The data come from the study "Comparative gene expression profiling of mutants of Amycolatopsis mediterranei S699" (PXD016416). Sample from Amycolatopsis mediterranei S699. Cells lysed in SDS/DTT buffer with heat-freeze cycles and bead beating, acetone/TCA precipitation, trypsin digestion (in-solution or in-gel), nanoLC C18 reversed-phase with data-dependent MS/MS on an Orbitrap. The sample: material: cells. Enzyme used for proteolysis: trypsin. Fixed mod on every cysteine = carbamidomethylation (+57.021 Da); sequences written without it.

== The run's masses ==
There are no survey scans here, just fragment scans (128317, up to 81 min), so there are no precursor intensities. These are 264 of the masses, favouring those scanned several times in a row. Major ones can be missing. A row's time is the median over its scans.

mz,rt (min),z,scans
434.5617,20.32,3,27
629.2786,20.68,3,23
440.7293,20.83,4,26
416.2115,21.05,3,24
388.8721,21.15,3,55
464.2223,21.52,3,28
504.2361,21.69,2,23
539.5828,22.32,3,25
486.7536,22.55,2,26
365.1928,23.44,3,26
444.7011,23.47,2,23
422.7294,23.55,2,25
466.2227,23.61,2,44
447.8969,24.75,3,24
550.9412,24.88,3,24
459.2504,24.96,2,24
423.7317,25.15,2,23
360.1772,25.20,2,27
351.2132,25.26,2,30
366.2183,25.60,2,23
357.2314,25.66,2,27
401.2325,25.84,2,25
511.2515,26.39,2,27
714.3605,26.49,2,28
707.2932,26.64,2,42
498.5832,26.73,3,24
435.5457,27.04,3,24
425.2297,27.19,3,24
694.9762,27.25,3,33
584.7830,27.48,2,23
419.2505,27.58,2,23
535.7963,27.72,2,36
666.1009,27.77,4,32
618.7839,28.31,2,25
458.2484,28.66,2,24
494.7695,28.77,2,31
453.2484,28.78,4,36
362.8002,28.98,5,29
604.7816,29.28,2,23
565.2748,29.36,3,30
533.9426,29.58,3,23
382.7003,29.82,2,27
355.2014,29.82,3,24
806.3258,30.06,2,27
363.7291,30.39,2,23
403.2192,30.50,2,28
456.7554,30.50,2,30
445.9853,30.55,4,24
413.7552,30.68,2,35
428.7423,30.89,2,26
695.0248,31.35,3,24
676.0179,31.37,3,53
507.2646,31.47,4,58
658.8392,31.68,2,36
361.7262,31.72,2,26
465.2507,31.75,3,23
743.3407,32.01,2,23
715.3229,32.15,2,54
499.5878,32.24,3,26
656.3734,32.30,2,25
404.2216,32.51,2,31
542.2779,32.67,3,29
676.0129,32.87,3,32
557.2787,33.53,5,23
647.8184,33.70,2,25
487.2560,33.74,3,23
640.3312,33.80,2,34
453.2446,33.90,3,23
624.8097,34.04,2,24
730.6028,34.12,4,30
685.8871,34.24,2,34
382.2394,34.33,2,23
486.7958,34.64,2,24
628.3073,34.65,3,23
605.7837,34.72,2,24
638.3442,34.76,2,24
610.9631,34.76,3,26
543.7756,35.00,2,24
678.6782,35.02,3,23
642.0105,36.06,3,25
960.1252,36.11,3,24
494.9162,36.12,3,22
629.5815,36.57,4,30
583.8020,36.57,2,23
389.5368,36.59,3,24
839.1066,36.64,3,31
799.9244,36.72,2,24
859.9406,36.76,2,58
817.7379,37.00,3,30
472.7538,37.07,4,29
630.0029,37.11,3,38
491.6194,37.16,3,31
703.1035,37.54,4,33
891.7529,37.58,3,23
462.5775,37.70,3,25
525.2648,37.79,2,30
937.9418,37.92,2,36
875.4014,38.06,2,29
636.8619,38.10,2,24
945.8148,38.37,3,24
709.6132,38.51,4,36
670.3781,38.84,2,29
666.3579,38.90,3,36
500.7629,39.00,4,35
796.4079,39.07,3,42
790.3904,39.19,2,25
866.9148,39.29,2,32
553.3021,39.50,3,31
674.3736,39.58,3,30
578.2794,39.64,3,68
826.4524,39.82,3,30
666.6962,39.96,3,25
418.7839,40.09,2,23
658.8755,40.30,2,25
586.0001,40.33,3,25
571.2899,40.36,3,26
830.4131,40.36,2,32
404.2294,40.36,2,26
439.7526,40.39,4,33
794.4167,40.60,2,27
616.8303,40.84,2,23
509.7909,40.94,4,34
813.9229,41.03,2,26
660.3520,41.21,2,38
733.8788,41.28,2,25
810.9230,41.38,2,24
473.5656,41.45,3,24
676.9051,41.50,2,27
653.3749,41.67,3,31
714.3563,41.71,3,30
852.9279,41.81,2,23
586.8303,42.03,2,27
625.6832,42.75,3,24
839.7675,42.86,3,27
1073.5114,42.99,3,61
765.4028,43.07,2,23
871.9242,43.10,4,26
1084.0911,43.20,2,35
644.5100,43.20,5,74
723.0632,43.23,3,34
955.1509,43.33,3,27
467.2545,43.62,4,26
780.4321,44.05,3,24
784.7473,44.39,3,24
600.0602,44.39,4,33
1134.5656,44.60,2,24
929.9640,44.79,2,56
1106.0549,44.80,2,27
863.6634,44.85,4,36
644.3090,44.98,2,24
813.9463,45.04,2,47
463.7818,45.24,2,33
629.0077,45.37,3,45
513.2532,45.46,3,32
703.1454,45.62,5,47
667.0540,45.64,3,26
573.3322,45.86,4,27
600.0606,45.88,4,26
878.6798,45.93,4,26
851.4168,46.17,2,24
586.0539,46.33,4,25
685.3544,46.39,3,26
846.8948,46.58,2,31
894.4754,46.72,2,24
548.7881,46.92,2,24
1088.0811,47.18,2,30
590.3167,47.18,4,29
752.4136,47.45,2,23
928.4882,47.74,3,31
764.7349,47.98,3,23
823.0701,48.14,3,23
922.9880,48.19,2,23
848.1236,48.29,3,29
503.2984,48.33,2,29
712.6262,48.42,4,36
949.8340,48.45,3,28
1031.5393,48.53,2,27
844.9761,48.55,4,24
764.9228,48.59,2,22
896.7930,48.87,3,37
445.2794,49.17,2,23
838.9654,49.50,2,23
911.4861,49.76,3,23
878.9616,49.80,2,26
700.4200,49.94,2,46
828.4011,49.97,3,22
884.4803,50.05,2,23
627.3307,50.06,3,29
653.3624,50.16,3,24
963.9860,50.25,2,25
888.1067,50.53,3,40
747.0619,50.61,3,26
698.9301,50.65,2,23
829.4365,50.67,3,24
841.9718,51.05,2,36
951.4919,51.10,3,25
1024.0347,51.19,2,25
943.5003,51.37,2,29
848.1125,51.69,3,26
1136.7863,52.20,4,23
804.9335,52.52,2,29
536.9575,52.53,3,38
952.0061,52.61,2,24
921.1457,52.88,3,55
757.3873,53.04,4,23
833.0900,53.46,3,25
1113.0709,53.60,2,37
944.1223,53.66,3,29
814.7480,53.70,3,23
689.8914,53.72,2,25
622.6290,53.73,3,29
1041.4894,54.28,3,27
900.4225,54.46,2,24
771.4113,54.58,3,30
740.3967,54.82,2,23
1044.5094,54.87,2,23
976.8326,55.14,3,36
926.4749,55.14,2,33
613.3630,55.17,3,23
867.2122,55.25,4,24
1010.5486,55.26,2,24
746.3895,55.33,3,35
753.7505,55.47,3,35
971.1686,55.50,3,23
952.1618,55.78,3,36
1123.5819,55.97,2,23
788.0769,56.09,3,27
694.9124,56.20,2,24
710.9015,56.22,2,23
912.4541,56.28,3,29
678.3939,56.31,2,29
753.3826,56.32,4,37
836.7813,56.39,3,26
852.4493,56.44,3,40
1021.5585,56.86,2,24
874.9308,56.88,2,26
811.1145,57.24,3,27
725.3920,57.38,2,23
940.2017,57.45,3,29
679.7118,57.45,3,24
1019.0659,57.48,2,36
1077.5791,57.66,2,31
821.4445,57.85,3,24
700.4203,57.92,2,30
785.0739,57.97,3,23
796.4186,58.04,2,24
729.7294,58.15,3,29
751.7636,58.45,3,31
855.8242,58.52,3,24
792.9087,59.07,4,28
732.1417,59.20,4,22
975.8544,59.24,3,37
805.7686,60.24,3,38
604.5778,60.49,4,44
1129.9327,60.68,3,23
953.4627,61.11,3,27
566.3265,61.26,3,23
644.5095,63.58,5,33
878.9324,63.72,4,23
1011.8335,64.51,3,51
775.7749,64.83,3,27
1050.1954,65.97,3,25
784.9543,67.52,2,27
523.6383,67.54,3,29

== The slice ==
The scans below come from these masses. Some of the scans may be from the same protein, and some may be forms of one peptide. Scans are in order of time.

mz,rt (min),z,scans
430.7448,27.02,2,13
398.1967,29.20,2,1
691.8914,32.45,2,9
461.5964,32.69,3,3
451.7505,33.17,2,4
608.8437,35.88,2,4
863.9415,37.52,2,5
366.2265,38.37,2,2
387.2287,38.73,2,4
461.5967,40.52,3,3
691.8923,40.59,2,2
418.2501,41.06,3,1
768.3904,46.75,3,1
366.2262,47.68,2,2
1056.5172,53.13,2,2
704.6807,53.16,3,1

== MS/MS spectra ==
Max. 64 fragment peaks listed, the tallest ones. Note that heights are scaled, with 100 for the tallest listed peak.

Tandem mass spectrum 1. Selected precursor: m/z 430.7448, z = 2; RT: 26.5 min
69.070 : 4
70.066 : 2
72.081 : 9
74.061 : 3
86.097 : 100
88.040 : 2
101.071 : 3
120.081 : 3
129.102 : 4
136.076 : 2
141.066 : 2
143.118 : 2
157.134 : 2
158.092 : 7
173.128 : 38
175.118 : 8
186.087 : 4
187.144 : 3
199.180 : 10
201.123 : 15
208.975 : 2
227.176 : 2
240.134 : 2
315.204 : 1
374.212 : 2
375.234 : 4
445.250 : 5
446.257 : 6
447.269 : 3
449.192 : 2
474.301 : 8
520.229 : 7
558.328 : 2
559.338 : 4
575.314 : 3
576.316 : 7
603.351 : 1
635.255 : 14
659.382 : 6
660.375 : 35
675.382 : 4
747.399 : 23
Sequence: ISGEVTVR
Confidence in the match: 99%
Ion assignments: 175.118 [y1 +R], 375.234 [y3 +TV], 474.301 [y4 +V], 747.399 [y7 +SGE], 201.123 [b2 +IS], 158.092 [y1-NH3], 240.134 [b3-H2O], 173.128 [a2], 72.081 [imm(V)], 74.061 [imm(T)], 86.097 [imm(L/I)]

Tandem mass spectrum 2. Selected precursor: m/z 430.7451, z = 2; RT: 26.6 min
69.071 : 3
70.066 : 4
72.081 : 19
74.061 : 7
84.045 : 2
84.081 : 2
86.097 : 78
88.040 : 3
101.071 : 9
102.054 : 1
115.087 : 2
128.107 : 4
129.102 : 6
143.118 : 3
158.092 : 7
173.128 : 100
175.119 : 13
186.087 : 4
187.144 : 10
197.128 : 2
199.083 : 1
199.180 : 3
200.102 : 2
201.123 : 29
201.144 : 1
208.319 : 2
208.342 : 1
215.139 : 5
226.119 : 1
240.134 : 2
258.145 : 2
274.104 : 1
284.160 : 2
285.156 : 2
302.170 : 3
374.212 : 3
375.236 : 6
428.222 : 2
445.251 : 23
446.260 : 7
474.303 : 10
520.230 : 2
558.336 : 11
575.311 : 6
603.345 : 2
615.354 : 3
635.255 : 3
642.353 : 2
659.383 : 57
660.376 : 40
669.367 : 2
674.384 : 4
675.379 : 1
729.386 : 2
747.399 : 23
Same precursor as scan 1 and at about the same time. The peaks in common include scan 1's b2, y1, y3, y4 and y7.
Sequence: ISGEVTVR
Confidence in the match: 99%
Ion assignments: 175.119 [y1 +R], 375.236 [y3 +TV], 474.303 [y4 +V], 603.345 [y5 +E], 747.399 [y7 +SG], 201.123 [b2 +IS], 258.145 [b3 +G], 158.092 [y1-NH3], 642.353 [y6-H2O], 729.386 [y7-H2O], 240.134 [b3-H2O], 173.128 [a2], 274.104 [SGE internal], 72.081 [imm(V)], 74.061 [imm(T)], 84.045 [imm(E-H2O)], 86.097 [imm(L/I)], 102.054 [imm(E)]
Looks chimeric with: TVTLAQAR (2+, m/z 430.25): 302.170 [b3], 374.212 [y3], 445.251 [y4], 558.336 [y5], 659.383 [y6]

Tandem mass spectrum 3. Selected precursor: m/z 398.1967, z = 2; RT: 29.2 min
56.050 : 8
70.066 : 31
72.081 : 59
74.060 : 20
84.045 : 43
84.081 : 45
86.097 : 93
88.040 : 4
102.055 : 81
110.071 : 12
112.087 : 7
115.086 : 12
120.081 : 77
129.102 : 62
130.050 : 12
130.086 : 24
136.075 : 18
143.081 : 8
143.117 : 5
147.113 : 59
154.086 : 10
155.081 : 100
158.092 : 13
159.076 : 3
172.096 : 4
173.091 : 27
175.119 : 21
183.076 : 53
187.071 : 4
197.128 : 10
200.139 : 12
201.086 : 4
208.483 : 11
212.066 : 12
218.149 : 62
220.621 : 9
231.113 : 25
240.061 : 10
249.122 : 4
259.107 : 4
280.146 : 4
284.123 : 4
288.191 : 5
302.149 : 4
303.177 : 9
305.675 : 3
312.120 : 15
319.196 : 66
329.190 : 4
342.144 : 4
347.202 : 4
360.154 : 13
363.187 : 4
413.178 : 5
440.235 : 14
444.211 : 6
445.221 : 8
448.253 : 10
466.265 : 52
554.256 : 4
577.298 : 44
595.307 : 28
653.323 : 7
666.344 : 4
Sequence: EAEFTAK
Confidence in the match: 99%
Ion assignments: 147.113 [y1 +K], 218.149 [y2 +A], 319.196 [y3 +T], 466.265 [y4 +F], 595.307 [y5 +E], 666.344 [y6 +A], 201.086 [b2 +EA], 129.102 [y1-H2O], 130.086 [y1-NH3], 200.139 [y2-H2O], 448.253 [y4-H2O], 577.298 [y5-H2O], 183.076 [b2-H2O], 312.120 [b3-H2O], 102.055 [a1], 173.091 [a2], 231.113 [FT-H2O internal], 249.122 [FT internal], 74.060 [imm(T)], 84.045 [imm(E-H2O)], 84.081 [imm(K-NH3)], 120.081 [imm(F)]

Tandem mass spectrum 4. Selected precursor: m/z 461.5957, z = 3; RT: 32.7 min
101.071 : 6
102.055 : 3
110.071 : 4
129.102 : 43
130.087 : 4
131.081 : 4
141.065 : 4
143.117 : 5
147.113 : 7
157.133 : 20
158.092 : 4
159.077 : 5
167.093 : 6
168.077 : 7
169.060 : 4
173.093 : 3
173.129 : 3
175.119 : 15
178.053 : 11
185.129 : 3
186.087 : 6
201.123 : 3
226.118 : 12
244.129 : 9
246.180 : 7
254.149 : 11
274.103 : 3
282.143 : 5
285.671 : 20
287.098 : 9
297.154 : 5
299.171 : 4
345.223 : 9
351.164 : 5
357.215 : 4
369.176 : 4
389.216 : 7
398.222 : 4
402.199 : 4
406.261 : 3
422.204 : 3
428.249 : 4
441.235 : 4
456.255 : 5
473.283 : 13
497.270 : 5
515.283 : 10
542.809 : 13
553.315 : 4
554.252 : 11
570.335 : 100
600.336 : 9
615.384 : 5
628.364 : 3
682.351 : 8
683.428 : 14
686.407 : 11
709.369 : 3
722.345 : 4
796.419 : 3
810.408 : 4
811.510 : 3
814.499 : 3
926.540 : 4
Sequence: QGISADKLPQAVR
Confidence in the match: 99%
Ion assignments: 175.119 [y1 +R], 345.223 [y3 +AV], 473.283 [y4 +Q], 570.335 [y5 +P], 285.671 [y5^2], 811.510 [y7 +KL], 406.261 [y7^2], 926.540 [y8 +D], 542.809 [y10^2 +SA], 186.087 [b2 +QG], 299.171 [b3 +I], 456.255 [y4-NH3], 168.077 [b2-H2O], 169.060 [b2-NH3], 282.143 [b3-NH3], 369.176 [b4-NH3], 554.252 [b6-H2O], 682.351 [b7-H2O], 796.419 [b8-NH3], 398.222 [b8-H2O^2], 101.071 [a1], 158.092 [a2], 131.081 [SA-CO internal], 141.065 [SA-H2O internal], 159.077 [SA internal], 173.129 [IS-CO internal], 201.123 [IS internal], 226.118 [PQ internal], 244.129 [DK internal], 274.103 [SAD internal], 297.154 [PQA internal], 357.215 [DKL internal], 402.199 [SADK internal], 428.249 [ADKL internal]

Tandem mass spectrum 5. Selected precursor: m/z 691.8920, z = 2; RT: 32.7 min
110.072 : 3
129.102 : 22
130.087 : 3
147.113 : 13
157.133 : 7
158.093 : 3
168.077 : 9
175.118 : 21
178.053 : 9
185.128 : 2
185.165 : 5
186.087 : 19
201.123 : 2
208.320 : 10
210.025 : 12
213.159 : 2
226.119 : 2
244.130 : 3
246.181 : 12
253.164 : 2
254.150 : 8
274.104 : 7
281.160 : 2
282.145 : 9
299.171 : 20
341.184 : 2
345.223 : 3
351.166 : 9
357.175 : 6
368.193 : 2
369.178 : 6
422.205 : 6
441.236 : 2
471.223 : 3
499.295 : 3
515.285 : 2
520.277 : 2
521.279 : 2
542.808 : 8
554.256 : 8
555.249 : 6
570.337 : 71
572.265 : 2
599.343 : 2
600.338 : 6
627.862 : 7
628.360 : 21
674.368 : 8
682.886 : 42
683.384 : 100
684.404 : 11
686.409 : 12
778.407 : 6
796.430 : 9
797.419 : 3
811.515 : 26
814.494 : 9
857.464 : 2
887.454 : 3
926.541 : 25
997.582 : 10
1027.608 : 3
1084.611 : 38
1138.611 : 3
Same neutral mass as scan 4, in a different charge state and at about the same time. Recurring here: that scan's b2, b3, y1, y3, y5, y7, y8 and y10^2.
Sequence: QGISADKLPQAVR
Confidence in the match: 99%
Ion assignments: 175.118 [y1 +R], 345.223 [y3 +AV], 570.337 [y5 +PQ], 811.515 [y7 +KL], 926.541 [y8 +D], 997.582 [y9 +A], 499.295 [y9^2], 1084.611 [y10 +S], 542.808 [y10^2], 599.343 [y11^2 +I], 627.862 [y12^2 +G], 186.087 [b2 +QG], 299.171 [b3 +I], 572.265 [b6 +SAD], 168.077 [b2-H2O], 281.160 [b3-H2O], 282.145 [b3-NH3], 368.193 [b4-H2O], 369.178 [b4-NH3], 554.256 [b6-H2O], 158.093 [a2], 682.886 [parent-H2O^2], 683.384 [parent-NH3^2], 201.123 [IS internal], 226.119 [PQ internal], 244.130 [DK internal], 274.104 [SAD internal]

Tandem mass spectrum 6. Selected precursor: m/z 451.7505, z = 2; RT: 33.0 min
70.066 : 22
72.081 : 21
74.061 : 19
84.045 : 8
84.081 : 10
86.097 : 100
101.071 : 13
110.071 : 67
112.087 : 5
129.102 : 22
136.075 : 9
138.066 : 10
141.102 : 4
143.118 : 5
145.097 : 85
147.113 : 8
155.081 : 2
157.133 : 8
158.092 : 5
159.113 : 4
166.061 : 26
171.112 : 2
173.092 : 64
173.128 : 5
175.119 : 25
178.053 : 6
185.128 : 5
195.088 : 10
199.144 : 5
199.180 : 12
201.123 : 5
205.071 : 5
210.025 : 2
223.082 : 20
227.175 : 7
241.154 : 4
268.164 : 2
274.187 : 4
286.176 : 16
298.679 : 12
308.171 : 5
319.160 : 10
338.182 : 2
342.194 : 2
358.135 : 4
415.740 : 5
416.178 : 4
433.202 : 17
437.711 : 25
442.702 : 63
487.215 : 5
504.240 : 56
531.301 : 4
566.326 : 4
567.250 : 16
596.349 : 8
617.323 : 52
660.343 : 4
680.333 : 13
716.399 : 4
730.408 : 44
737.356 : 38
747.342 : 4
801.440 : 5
Sequence: TALLANGDK
Confidence in the match: 99%
Ion assignments: 147.113 [y1 +K], 319.160 [y3 +GD], 433.202 [y4 +N], 504.240 [y5 +A], 617.323 [y6 +L], 730.408 [y7 +L], 801.440 [y8 +A], 173.092 [b2 +TA], 286.176 [b3 +L], 129.102 [y1-H2O], 416.178 [y4-NH3], 487.215 [y5-NH3], 155.081 [b2-H2O], 268.164 [b3-H2O], 566.326 [b6-H2O], 74.061 [a1], 145.097 [a2], 157.133 [AL-CO internal], 185.128 [AL internal], 199.180 [LL-CO internal], 227.175 [LL internal], 358.135 [ANGD internal], 84.081 [imm(K-NH3)], 86.097 [imm(L/I)]

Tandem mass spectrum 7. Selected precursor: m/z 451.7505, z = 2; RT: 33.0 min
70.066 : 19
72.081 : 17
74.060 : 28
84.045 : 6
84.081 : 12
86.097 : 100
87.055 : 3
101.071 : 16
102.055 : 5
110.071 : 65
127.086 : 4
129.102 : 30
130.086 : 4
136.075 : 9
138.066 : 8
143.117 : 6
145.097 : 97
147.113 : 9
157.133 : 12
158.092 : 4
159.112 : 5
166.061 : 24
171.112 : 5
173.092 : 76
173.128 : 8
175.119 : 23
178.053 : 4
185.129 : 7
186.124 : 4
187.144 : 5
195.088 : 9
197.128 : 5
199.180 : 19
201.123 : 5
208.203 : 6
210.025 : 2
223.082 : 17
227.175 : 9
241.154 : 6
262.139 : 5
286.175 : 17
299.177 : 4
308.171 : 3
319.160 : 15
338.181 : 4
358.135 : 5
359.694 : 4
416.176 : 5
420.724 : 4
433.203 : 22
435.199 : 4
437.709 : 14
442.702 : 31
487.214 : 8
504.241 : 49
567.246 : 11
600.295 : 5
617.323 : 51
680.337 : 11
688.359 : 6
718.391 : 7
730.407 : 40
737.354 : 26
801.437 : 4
The same precursor as scan 6 and at about the same time. The peaks in common include that scan's b3, y1, y3, y4, y5, y6, y7 and y8.
Sequence: TALLANGDK
Confidence in the match: 99%
Ion assignments: 147.113 [y1 +K], 262.139 [y2 +D], 319.160 [y3 +G], 433.203 [y4 +N], 504.241 [y5 +A], 617.323 [y6 +L], 730.407 [y7 +L], 801.437 [y8 +A], 173.092 [b2 +TA], 286.175 [b3 +L], 129.102 [y1-H2O], 130.086 [y1-NH3], 416.176 [y4-NH3], 487.214 [y5-NH3], 600.295 [y6-NH3], 74.060 [a1], 145.097 [a2], 157.133 [AL-CO internal], 185.129 [AL internal], 199.180 [LL-CO internal], 227.175 [LL internal], 358.135 [ANGD internal], 84.081 [imm(K-NH3)], 86.097 [imm(L/I)], 87.055 [imm(N)]

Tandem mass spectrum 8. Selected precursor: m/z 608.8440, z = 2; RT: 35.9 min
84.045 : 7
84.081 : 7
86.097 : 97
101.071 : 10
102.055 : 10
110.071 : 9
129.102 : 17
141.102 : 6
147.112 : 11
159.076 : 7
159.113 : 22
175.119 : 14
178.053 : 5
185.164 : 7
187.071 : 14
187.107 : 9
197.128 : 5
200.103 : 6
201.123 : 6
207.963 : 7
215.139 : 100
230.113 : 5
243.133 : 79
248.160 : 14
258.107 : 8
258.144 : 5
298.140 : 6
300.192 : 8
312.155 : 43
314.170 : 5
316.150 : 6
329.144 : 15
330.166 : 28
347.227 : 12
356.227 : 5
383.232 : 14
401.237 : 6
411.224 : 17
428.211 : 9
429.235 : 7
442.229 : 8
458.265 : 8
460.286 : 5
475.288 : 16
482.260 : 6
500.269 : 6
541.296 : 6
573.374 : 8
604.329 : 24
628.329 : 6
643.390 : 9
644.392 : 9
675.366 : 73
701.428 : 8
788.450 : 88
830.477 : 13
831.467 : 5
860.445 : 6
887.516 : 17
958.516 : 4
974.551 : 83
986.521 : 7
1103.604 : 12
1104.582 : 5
Sequence: LESVIAEQVTK
Confidence in the match: 99%
Ion assignments: 147.112 [y1 +K], 248.160 [y2 +T], 347.227 [y3 +V], 475.288 [y4 +Q], 604.329 [y5 +E], 675.366 [y6 +A], 788.450 [y7 +I], 887.516 [y8 +V], 974.551 [y9 +S], 1103.604 [y10 +E], 243.133 [b2 +LE], 330.166 [b3 +S], 429.235 [b4 +V], 129.102 [y1-H2O], 458.265 [y4-NH3], 312.155 [b3-H2O], 411.224 [b4-H2O], 215.139 [a2], 401.237 [a4], 159.113 [SV-CO internal], 187.107 [SV internal], 201.123 [VT internal], 298.140 [ESV-H2O internal], 300.192 [SVI internal], 314.170 [IAE internal], 316.150 [ESV internal], 329.144 [AEQ internal], 428.211 [AEQV internal], 442.229 [IAEQ internal], 84.045 [imm(E-H2O)], 84.081 [imm(K-NH3)], 86.097 [imm(L/I)], 101.071 [imm(Q)], 102.055 [imm(E)]
Looks chimeric with: DAAQEQLTALR (2+, m/z 608.32): 175.119 [y1], 187.071 [b2], 258.107 [b3], 460.286 [y4], 573.374 [y5], 701.428 [y6], 830.477 [y7]

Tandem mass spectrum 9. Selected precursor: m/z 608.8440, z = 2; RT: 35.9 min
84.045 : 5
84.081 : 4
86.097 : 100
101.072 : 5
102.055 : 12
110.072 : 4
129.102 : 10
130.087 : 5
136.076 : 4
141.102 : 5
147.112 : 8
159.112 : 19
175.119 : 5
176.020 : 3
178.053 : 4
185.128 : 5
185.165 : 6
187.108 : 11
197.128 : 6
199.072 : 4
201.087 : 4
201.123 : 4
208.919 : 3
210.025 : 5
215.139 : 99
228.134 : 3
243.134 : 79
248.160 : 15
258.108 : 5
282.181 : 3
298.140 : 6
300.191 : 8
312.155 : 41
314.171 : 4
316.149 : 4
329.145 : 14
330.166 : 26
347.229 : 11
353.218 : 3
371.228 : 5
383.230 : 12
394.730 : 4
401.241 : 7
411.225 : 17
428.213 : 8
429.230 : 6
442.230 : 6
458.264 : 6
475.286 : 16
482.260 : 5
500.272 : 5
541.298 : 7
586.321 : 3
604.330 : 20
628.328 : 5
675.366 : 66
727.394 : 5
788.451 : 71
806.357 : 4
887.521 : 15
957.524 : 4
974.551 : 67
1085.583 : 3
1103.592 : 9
The same precursor as scan 8 and at about the same time. Recurring here: that scan's y3, y4, y5, y6, y7, y8, y9 and y10.
Sequence: LESVIAEQVTK
Confidence in the match: 99%
Ion assignments: 147.112 [y1 +K], 248.160 [y2 +T], 347.229 [y3 +V], 475.286 [y4 +Q], 604.330 [y5 +E], 675.366 [y6 +A], 788.451 [y7 +I], 394.730 [y7^2], 887.521 [y8 +V], 974.551 [y9 +S], 1103.592 [y10 +E], 243.134 [b2 +LE], 330.166 [b3 +S], 429.230 [b4 +V], 129.102 [y1-H2O], 130.087 [y1-NH3], 458.264 [y4-NH3], 586.321 [y5-H2O], 957.524 [y9-NH3], 1085.583 [y10-H2O], 312.155 [b3-H2O], 411.225 [b4-H2O], 215.139 [a2], 401.241 [a4], 159.112 [SV-CO internal], 185.128 [IA internal], 187.108 [SV internal], 201.087 [AE internal], 201.123 [VT internal], 228.134 [QV internal], 258.108 [EQ internal], 282.181 [SVI-H2O internal], 298.140 [ESV-H2O internal], 300.191 [SVI internal], 314.171 [IAE internal], 316.149 [ESV internal], 329.145 [AEQ internal], 371.228 [SVIA internal], 428.213 [AEQV internal], 442.230 [IAEQ internal], 84.045 [imm(E-H2O)], 84.081 [imm(K-NH3)], 86.097 [imm(L/I)], 101.072 [imm(Q)], 102.055 [imm(E)]

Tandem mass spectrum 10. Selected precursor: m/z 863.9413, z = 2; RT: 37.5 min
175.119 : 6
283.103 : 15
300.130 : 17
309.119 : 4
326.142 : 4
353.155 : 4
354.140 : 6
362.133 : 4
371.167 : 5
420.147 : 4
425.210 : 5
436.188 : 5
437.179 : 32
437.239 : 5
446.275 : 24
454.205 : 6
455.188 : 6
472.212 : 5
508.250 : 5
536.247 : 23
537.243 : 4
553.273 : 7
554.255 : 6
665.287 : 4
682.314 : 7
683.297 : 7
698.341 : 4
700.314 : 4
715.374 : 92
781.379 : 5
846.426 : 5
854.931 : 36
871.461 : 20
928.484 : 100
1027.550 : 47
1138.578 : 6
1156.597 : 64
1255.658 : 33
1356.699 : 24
Sequence: QGNATVEVGGVPGDISAR
Confidence in the match: 99%
Ion assignments: 175.119 [y1 +R], 446.275 [y4 +ISA], 715.374 [y7 +PGD], 871.461 [y9 +GV], 928.484 [y10 +G], 1027.550 [y11 +V], 1156.597 [y12 +E], 1255.658 [y13 +V], 1356.699 [y14 +T], 300.130 [b3 +QGN], 371.167 [b4 +A], 472.212 [b5 +T], 700.314 [b7 +VE], 698.341 [y7-NH3], 1138.578 [y12-H2O], 283.103 [b3-NH3], 353.155 [b4-H2O], 354.140 [b4-NH3], 454.205 [b5-H2O], 455.188 [b5-NH3], 553.273 [b6-H2O], 554.255 [b6-NH3], 682.314 [b7-H2O], 683.297 [b7-NH3], 781.379 [b8-H2O], 854.931 [parent-H2O^2]

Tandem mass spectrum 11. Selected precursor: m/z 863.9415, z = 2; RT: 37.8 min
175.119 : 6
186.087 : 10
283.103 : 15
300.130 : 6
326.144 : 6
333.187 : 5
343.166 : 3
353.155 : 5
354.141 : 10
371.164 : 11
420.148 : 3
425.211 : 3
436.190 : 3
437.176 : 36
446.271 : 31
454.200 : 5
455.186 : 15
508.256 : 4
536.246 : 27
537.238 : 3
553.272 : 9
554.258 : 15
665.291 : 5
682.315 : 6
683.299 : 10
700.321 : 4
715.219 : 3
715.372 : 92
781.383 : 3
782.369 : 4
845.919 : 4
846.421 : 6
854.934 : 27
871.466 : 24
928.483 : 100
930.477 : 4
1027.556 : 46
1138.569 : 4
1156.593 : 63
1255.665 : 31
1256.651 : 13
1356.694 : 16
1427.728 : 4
Same precursor as scan 10 and at about the same time. The peaks in common include that scan's y4, y7, y9, y10, y11, y12, y13 and y14.
Sequence: QGNATVEVGGVPGDISAR
Confidence in the match: 99%
Ion assignments: 175.119 [y1 +R], 333.187 [y3 +SA], 446.271 [y4 +I], 715.372 [y7 +PGD], 871.466 [y9 +GV], 928.483 [y10 +G], 1027.556 [y11 +V], 1156.593 [y12 +E], 1255.665 [y13 +V], 1356.694 [y14 +T], 1427.728 [y15 +A], 186.087 [b2 +QG], 300.130 [b3 +N], 371.164 [b4 +A], 700.321 [b7 +TVE], 1138.569 [y12-H2O], 283.103 [b3-NH3], 353.155 [b4-H2O], 354.141 [b4-NH3], 454.200 [b5-H2O], 455.186 [b5-NH3], 553.272 [b6-H2O], 554.258 [b6-NH3], 682.315 [b7-H2O], 683.299 [b7-NH3], 781.383 [b8-H2O], 782.369 [b8-NH3], 854.934 [parent-H2O^2]

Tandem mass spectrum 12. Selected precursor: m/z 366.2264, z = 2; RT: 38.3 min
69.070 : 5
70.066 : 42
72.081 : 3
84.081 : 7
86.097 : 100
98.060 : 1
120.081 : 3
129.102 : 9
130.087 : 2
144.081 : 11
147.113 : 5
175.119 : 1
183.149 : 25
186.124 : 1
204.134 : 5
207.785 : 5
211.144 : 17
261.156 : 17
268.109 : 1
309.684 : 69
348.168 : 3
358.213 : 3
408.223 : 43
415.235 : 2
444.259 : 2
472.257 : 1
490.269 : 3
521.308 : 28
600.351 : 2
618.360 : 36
Sequence: IPLFGGK
Confidence in the match: 99%
Ion assignments: 147.113 [y1 +K], 204.134 [y2 +G], 261.156 [y3 +G], 408.223 [y4 +F], 521.308 [y5 +L], 618.360 [y6 +P], 309.684 [y6^2], 211.144 [b2 +IP], 129.102 [y1-H2O], 130.087 [y1-NH3], 186.124 [y2-H2O], 183.149 [a2], 358.213 [PLF internal], 415.235 [PLFG internal], 472.257 [PLFGG internal], 70.066 [imm(P)], 84.081 [imm(K-NH3)], 86.097 [imm(L/I)], 120.081 [imm(F)]

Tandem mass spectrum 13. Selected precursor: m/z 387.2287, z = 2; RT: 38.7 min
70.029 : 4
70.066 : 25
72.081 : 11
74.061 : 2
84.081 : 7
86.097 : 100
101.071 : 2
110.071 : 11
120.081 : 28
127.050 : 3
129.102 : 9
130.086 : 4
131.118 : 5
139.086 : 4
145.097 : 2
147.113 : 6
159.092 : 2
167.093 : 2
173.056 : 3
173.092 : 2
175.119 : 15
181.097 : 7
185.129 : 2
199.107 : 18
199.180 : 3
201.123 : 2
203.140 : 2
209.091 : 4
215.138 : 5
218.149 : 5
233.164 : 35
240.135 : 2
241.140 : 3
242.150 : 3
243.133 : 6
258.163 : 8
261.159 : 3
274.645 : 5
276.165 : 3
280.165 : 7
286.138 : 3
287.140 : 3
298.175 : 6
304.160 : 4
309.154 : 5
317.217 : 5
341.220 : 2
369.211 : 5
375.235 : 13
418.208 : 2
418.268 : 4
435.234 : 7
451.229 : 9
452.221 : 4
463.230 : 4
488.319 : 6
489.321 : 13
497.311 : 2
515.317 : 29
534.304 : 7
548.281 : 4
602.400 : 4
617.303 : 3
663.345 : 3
Sequence: GDLLVTR
Confidence in the match: 95%
Ion assignments: 175.119 [y1 +R], 276.165 [y2 +T], 375.235 [y3 +V], 488.319 [y4 +L], 173.056 [b2 +GD], 286.138 [b3 +L], 72.081 [imm(V)], 74.061 [imm(T)], 86.097 [imm(L/I)]

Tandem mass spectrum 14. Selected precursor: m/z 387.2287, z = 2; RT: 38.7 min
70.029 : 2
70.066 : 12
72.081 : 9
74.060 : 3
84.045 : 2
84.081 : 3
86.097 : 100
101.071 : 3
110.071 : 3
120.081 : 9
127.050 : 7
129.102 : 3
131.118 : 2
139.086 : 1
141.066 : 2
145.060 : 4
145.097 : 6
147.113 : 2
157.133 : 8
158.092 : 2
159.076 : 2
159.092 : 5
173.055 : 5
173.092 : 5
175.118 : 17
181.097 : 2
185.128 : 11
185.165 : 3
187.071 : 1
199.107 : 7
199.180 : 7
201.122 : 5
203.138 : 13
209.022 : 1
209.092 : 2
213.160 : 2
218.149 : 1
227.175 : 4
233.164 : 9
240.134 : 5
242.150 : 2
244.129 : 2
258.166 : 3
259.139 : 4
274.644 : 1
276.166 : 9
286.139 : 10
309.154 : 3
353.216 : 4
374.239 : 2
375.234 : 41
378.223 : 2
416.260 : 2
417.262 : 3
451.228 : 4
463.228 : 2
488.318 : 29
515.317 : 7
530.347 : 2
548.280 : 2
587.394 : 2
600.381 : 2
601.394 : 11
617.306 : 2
Same precursor as scan 13 and at about the same time. The peaks in common include scan 13's b2, b3, y1, y2, y3 and y4.
Sequence: GDLLVTR
Confidence in the match: 98%
Ion assignments: 175.118 [y1 +R], 276.166 [y2 +T], 375.234 [y3 +V], 488.318 [y4 +L], 173.055 [b2 +GD], 286.139 [b3 +L], 158.092 [y1-NH3], 259.139 [y2-NH3], 145.060 [a2], 378.223 [parent-H2O^2], 185.165 [LV-CO internal], 199.180 [LL-CO internal], 201.122 [VT internal], 213.160 [LV internal], 227.175 [LL internal], 72.081 [imm(V)], 74.060 [imm(T)], 86.097 [imm(L/I)]

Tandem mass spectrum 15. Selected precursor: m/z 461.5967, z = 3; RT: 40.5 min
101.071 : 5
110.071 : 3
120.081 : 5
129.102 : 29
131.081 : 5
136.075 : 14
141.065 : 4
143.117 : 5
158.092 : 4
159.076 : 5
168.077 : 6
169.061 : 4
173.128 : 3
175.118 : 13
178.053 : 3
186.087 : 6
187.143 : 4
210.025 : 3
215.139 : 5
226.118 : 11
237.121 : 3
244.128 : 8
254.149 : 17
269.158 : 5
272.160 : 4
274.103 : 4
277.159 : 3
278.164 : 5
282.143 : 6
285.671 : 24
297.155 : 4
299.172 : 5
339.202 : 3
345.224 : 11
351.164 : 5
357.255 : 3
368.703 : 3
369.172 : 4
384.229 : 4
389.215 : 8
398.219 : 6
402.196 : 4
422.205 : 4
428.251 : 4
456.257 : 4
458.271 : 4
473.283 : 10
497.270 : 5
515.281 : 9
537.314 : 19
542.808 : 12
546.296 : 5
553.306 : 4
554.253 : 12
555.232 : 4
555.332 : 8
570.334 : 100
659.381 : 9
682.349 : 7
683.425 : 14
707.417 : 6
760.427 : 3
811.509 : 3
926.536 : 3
Same neutral mass as scan 5, in a different charge state, but 8 min later. The peaks in common include that scan's b2, b3, y1, y3, y5, y7, y8 and y10^2.
Sequence: QGISADKLPQAVR
Confidence in the match: 99%
Ion assignments: 175.118 [y1 +R], 345.224 [y3 +AV], 473.283 [y4 +Q], 570.334 [y5 +P], 285.671 [y5^2], 683.425 [y6 +L], 811.509 [y7 +K], 926.536 [y8 +D], 542.808 [y10^2 +SA], 186.087 [b2 +QG], 299.172 [b3 +I], 456.257 [y4-NH3], 553.306 [y5-NH3], 277.159 [y5-NH3^2], 168.077 [b2-H2O], 169.061 [b2-NH3], 282.143 [b3-NH3], 369.172 [b4-NH3], 554.253 [b6-H2O], 682.349 [b7-H2O], 398.219 [b8-H2O^2], 546.296 [b11-H2O^2], 101.071 [a1], 158.092 [a2], 131.081 [SA-CO internal], 141.065 [SA-H2O internal], 159.076 [SA internal], 226.118 [PQ internal], 244.128 [DK internal], 254.149 [ISA-H2O internal], 272.160 [ISA internal], 274.103 [SAD internal], 297.155 [PQA internal], 339.202 [LPQ internal], 402.196 [SADK internal], 428.251 [ADKL internal]

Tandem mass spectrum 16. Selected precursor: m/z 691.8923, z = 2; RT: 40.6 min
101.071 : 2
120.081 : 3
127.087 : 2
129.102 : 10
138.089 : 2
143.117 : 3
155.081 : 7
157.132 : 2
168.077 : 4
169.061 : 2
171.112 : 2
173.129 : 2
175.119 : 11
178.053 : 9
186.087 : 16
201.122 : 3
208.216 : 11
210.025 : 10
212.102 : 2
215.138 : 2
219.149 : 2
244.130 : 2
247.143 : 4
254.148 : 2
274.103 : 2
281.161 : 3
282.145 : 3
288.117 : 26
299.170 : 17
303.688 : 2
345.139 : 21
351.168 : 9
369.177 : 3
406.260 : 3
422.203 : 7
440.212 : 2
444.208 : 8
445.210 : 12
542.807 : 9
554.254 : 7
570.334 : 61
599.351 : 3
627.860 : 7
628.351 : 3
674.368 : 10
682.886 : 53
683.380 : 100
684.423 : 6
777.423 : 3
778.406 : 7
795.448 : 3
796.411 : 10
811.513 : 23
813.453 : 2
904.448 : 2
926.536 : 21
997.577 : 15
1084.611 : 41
Same precursor as scan 5, but 8 min later. Recurring here: that scan's y5, y7, y8, y9, y10, y10^2, y11^2 and y12^2.
Sequence: QGISADKLPQAVR
Confidence in the match: 99%
Ion assignments: 175.119 [y1 +R], 570.334 [y5], 811.513 [y7 +KL], 406.260 [y7^2], 926.536 [y8 +D], 997.577 [y9 +A], 1084.611 [y10 +S], 542.807 [y10^2], 599.351 [y11^2 +I], 627.860 [y12^2 +G], 186.087 [b2 +QG], 299.170 [b3 +I], 813.453 [b8], 168.077 [b2-H2O], 169.061 [b2-NH3], 281.161 [b3-H2O], 282.145 [b3-NH3], 369.177 [b4-NH3], 440.212 [b5-NH3], 554.254 [b6-H2O], 101.071 [a1], 682.886 [parent-H2O^2], 683.380 [parent-NH3^2], 143.117 [GI-CO internal], 171.112 [GI internal], 173.129 [IS-CO internal], 201.122 [IS internal], 244.130 [DK internal], 274.103 [SAD internal]

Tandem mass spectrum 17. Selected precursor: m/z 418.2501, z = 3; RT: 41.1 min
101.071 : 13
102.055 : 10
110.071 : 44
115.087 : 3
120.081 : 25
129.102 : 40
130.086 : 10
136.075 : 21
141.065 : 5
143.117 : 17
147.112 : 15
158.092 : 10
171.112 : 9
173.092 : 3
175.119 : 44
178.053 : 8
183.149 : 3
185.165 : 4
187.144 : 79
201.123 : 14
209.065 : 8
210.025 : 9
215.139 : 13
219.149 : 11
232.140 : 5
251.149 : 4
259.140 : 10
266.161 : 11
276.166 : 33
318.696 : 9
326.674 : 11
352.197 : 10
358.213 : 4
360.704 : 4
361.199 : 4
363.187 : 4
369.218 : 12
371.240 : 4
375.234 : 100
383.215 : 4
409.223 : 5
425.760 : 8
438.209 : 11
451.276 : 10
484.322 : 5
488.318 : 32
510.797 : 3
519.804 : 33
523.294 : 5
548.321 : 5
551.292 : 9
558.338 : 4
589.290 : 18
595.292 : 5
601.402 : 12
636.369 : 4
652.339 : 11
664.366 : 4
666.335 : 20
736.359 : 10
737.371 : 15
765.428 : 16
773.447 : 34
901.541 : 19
Relative to scan 13, this peptide measures about 479.29 Da heavier. The peaks in common include scan 13's y1, y2, y3 and y4. Moved by the same mass: scan 13's b2 to 652.339 (b6 here), b3 to 765.428 (b7 here).
Sequence: TLHKGDLLVTR
Confidence in the match: 99%
Ion assignments: 175.119 [y1 +R], 276.166 [y2 +T], 375.234 [y3 +V], 488.318 [y4 +L], 601.402 [y5 +L], 773.447 [y7 +GD], 901.541 [y8 +K], 451.276 [y8^2], 519.804 [y9^2 +H], 215.139 [b2 +TL], 352.197 [b3 +H], 652.339 [b6 +KGD], 326.674 [b6^2], 765.428 [b7 +L], 383.215 [b7^2], 158.092 [y1-NH3], 259.140 [y2-NH3], 510.797 [y9-H2O^2], 187.144 [a2], 201.123 [VT internal], 251.149 [LH internal], 266.161 [HK internal], 438.209 [HKGD internal], 110.071 [imm(H)]

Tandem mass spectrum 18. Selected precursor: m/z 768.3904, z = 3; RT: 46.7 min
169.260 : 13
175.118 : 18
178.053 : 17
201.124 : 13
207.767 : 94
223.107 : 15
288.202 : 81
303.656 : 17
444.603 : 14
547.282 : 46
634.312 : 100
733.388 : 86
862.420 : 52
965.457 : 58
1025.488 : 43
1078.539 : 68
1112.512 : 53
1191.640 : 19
Sequence: LEELGGHSAALLSYEVSGSDLR
Confidence in the match: 90%
Ion assignments: 175.118 [y1 +R], 288.202 [y2 +L], 547.282 [y5 +GSD], 634.312 [y6 +S], 733.388 [y7 +V], 862.420 [y8 +E], 1025.488 [y9 +Y], 1112.512 [y10 +S], 965.457 [b10], 1078.539 [b11 +L], 1191.640 [b12 +L], 201.124 [LS internal]

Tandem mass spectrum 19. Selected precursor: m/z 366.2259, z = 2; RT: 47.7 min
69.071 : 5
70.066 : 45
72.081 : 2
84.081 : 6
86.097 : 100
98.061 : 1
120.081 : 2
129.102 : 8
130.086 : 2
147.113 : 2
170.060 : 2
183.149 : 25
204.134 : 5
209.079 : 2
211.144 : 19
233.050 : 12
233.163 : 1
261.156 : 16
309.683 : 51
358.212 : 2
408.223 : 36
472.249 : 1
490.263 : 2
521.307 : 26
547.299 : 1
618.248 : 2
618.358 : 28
Same precursor as scan 12, but 9 min later. The peaks in common include that scan's b2, y1, y2, y3, y4, y5, y6 and y6^2.
Sequence: IPLFGGK
Confidence in the match: 99%
Ion assignments: 147.113 [y1 +K], 204.134 [y2 +G], 261.156 [y3 +G], 408.223 [y4 +F], 521.307 [y5 +L], 618.358 [y6 +P], 309.683 [y6^2], 211.144 [b2 +IP], 129.102 [y1-H2O], 130.086 [y1-NH3], 183.149 [a2], 358.212 [PLF internal], 70.066 [imm(P)], 84.081 [imm(K-NH3)], 86.097 [imm(L/I)], 120.081 [imm(F)]

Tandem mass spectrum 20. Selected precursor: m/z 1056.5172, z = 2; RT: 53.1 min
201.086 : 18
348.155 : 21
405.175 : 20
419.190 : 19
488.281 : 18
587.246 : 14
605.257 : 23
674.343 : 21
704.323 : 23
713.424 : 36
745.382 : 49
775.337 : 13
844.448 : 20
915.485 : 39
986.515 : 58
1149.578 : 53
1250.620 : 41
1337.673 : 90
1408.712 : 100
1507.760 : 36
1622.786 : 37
Sequence: AEFAADVASTYAAVAGEEALR
Confidence in the match: 99%
Ion assignments: 488.281 [y4], 674.343 [y6 +GE], 745.382 [y7 +A], 844.448 [y8 +V], 915.485 [y9 +A], 986.515 [y10 +A], 1149.578 [y11 +Y], 1250.620 [y12 +T], 1337.673 [y13 +S], 1408.712 [y14 +A], 1507.760 [y15 +V], 1622.786 [y16 +D], 201.086 [b2 +AE], 348.155 [b3 +F], 419.190 [b4 +A], 605.257 [b6 +AD], 704.323 [b7 +V], 587.246 [b6-H2O], 405.175 [FAAD internal]

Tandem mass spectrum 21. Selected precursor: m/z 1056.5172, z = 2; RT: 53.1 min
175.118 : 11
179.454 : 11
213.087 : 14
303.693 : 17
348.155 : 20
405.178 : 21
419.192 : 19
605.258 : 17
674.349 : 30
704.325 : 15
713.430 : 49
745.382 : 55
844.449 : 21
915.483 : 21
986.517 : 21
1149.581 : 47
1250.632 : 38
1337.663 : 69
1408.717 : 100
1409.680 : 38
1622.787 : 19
The same precursor as scan 20 and at about the same time. Shared peaks include scan 20's y8, y9, y10, y11, y12, y13, y14 and y16.
Sequence: AEFAADVASTYAAVAGEEALR
Confidence in the match: 99%
Ion assignments: 175.118 [y1 +R], 674.349 [y6], 745.382 [y7 +A], 844.449 [y8 +V], 915.483 [y9 +A], 986.517 [y10 +A], 1149.581 [y11 +Y], 1250.632 [y12 +T], 1337.663 [y13 +S], 1408.717 [y14 +A], 1622.787 [y16 +DV], 348.155 [b3 +AEF], 419.192 [b4 +A], 605.258 [b6 +AD], 704.325 [b7 +V], 405.178 [FAAD internal]

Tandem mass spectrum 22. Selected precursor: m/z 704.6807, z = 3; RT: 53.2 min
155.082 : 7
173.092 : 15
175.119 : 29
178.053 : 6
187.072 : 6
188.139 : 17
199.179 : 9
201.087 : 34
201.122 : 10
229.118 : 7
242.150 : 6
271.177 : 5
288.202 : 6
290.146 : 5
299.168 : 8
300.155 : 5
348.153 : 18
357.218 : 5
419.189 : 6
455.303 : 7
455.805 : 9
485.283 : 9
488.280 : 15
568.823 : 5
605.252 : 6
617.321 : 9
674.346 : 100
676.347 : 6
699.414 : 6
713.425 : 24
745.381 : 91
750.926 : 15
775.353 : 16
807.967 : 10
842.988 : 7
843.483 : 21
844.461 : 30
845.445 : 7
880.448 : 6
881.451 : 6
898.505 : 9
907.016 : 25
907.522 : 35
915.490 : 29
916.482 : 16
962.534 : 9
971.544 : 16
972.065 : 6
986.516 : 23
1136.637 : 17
Same neutral mass as scan 20, at another charge and at about the same time. Shared peaks include that scan's b4, b6, y4, y6, y7, y8, y9 and y10.
Sequence: AEFAADVASTYAAVAGEEALR
Confidence in the match: 99%
Ion assignments: 175.119 [y1 +R], 288.202 [y2 +L], 488.280 [y4 +EA], 617.321 [y5 +E], 674.346 [y6 +G], 745.381 [y7 +A], 844.461 [y8 +V], 915.490 [y9 +A], 986.516 [y10 +A], 201.087 [b2 +AE], 348.153 [b3 +F], 419.189 [b4 +A], 605.252 [b6 +AD], 775.353 [b8 +VA], 271.177 [y2-NH3], 173.092 [a2], 187.072 [AD internal], 242.150 [AAV internal], 290.146 [FAA internal], 299.168 [AVAG internal]

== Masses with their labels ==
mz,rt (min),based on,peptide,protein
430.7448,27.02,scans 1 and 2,ISGEVTVR,DUF2505 domain-containing protein (A0A9R0U5W6)
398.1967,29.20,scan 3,EAEFTAK,DUF2505 domain-containing protein (A0A9R0U5W6)
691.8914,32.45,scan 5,QGISADKLPQAVR,DUF2505 domain-containing protein (A0A9R0U5W6)
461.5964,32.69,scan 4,QGISADKLPQAVR,DUF2505 domain-containing protein (A0A9R0U5W6)
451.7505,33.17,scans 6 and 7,TALLANGDK,DUF2505 domain-containing protein (A0A9R0U5W6)
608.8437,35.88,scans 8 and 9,LESVIAEQVTK,DUF2505 domain-containing protein (A0A9R0U5W6)
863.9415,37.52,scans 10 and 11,QGNATVEVGGVPGDISAR,DUF2505 domain-containing protein (A0A9R0U5W6)
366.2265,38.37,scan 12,IPLFGGK,DUF2505 domain-containing protein (A0A9R0U5W6)
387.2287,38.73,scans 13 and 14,GDLLVTR,DUF2505 domain-containing protein (A0A9R0U5W6)
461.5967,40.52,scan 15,QGISADKLPQAVR,DUF2505 domain-containing protein (A0A9R0U5W6)
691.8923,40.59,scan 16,QGISADKLPQAVR,DUF2505 domain-containing protein (A0A9R0U5W6)
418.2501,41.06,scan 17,TLHKGDLLVTR,DUF2505 domain-containing protein (A0A9R0U5W6)
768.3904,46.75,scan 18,LEELGGHSAALLSYEVSGSDLR,DUF2505 domain-containing protein (A0A9R0U5W6)
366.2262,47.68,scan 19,IPLFGGK,DUF2505 domain-containing protein (A0A9R0U5W6)
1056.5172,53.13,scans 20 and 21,AEFAADVASTYAAVAGEEALR,DUF2505 domain-containing protein (A0A9R0U5W6)
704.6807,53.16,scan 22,AEFAADVASTYAAVAGEEALR,DUF2505 domain-containing protein (A0A9R0U5W6)

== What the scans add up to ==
- Scans 1, 2, 3, 4, 5, 6, 7, 8, 9, 10, 11, 12, 13, 14, 15, 16, 17, 18, 19, 20, 21 and 22: 11 peptides of DUF2505 domain-containing protein (RAM_02310, A0A9R0U5W6). These scans cover residues 9-29, 32-53, 58-81, 95-121, 126-151 and 156-162 of its 168 residues.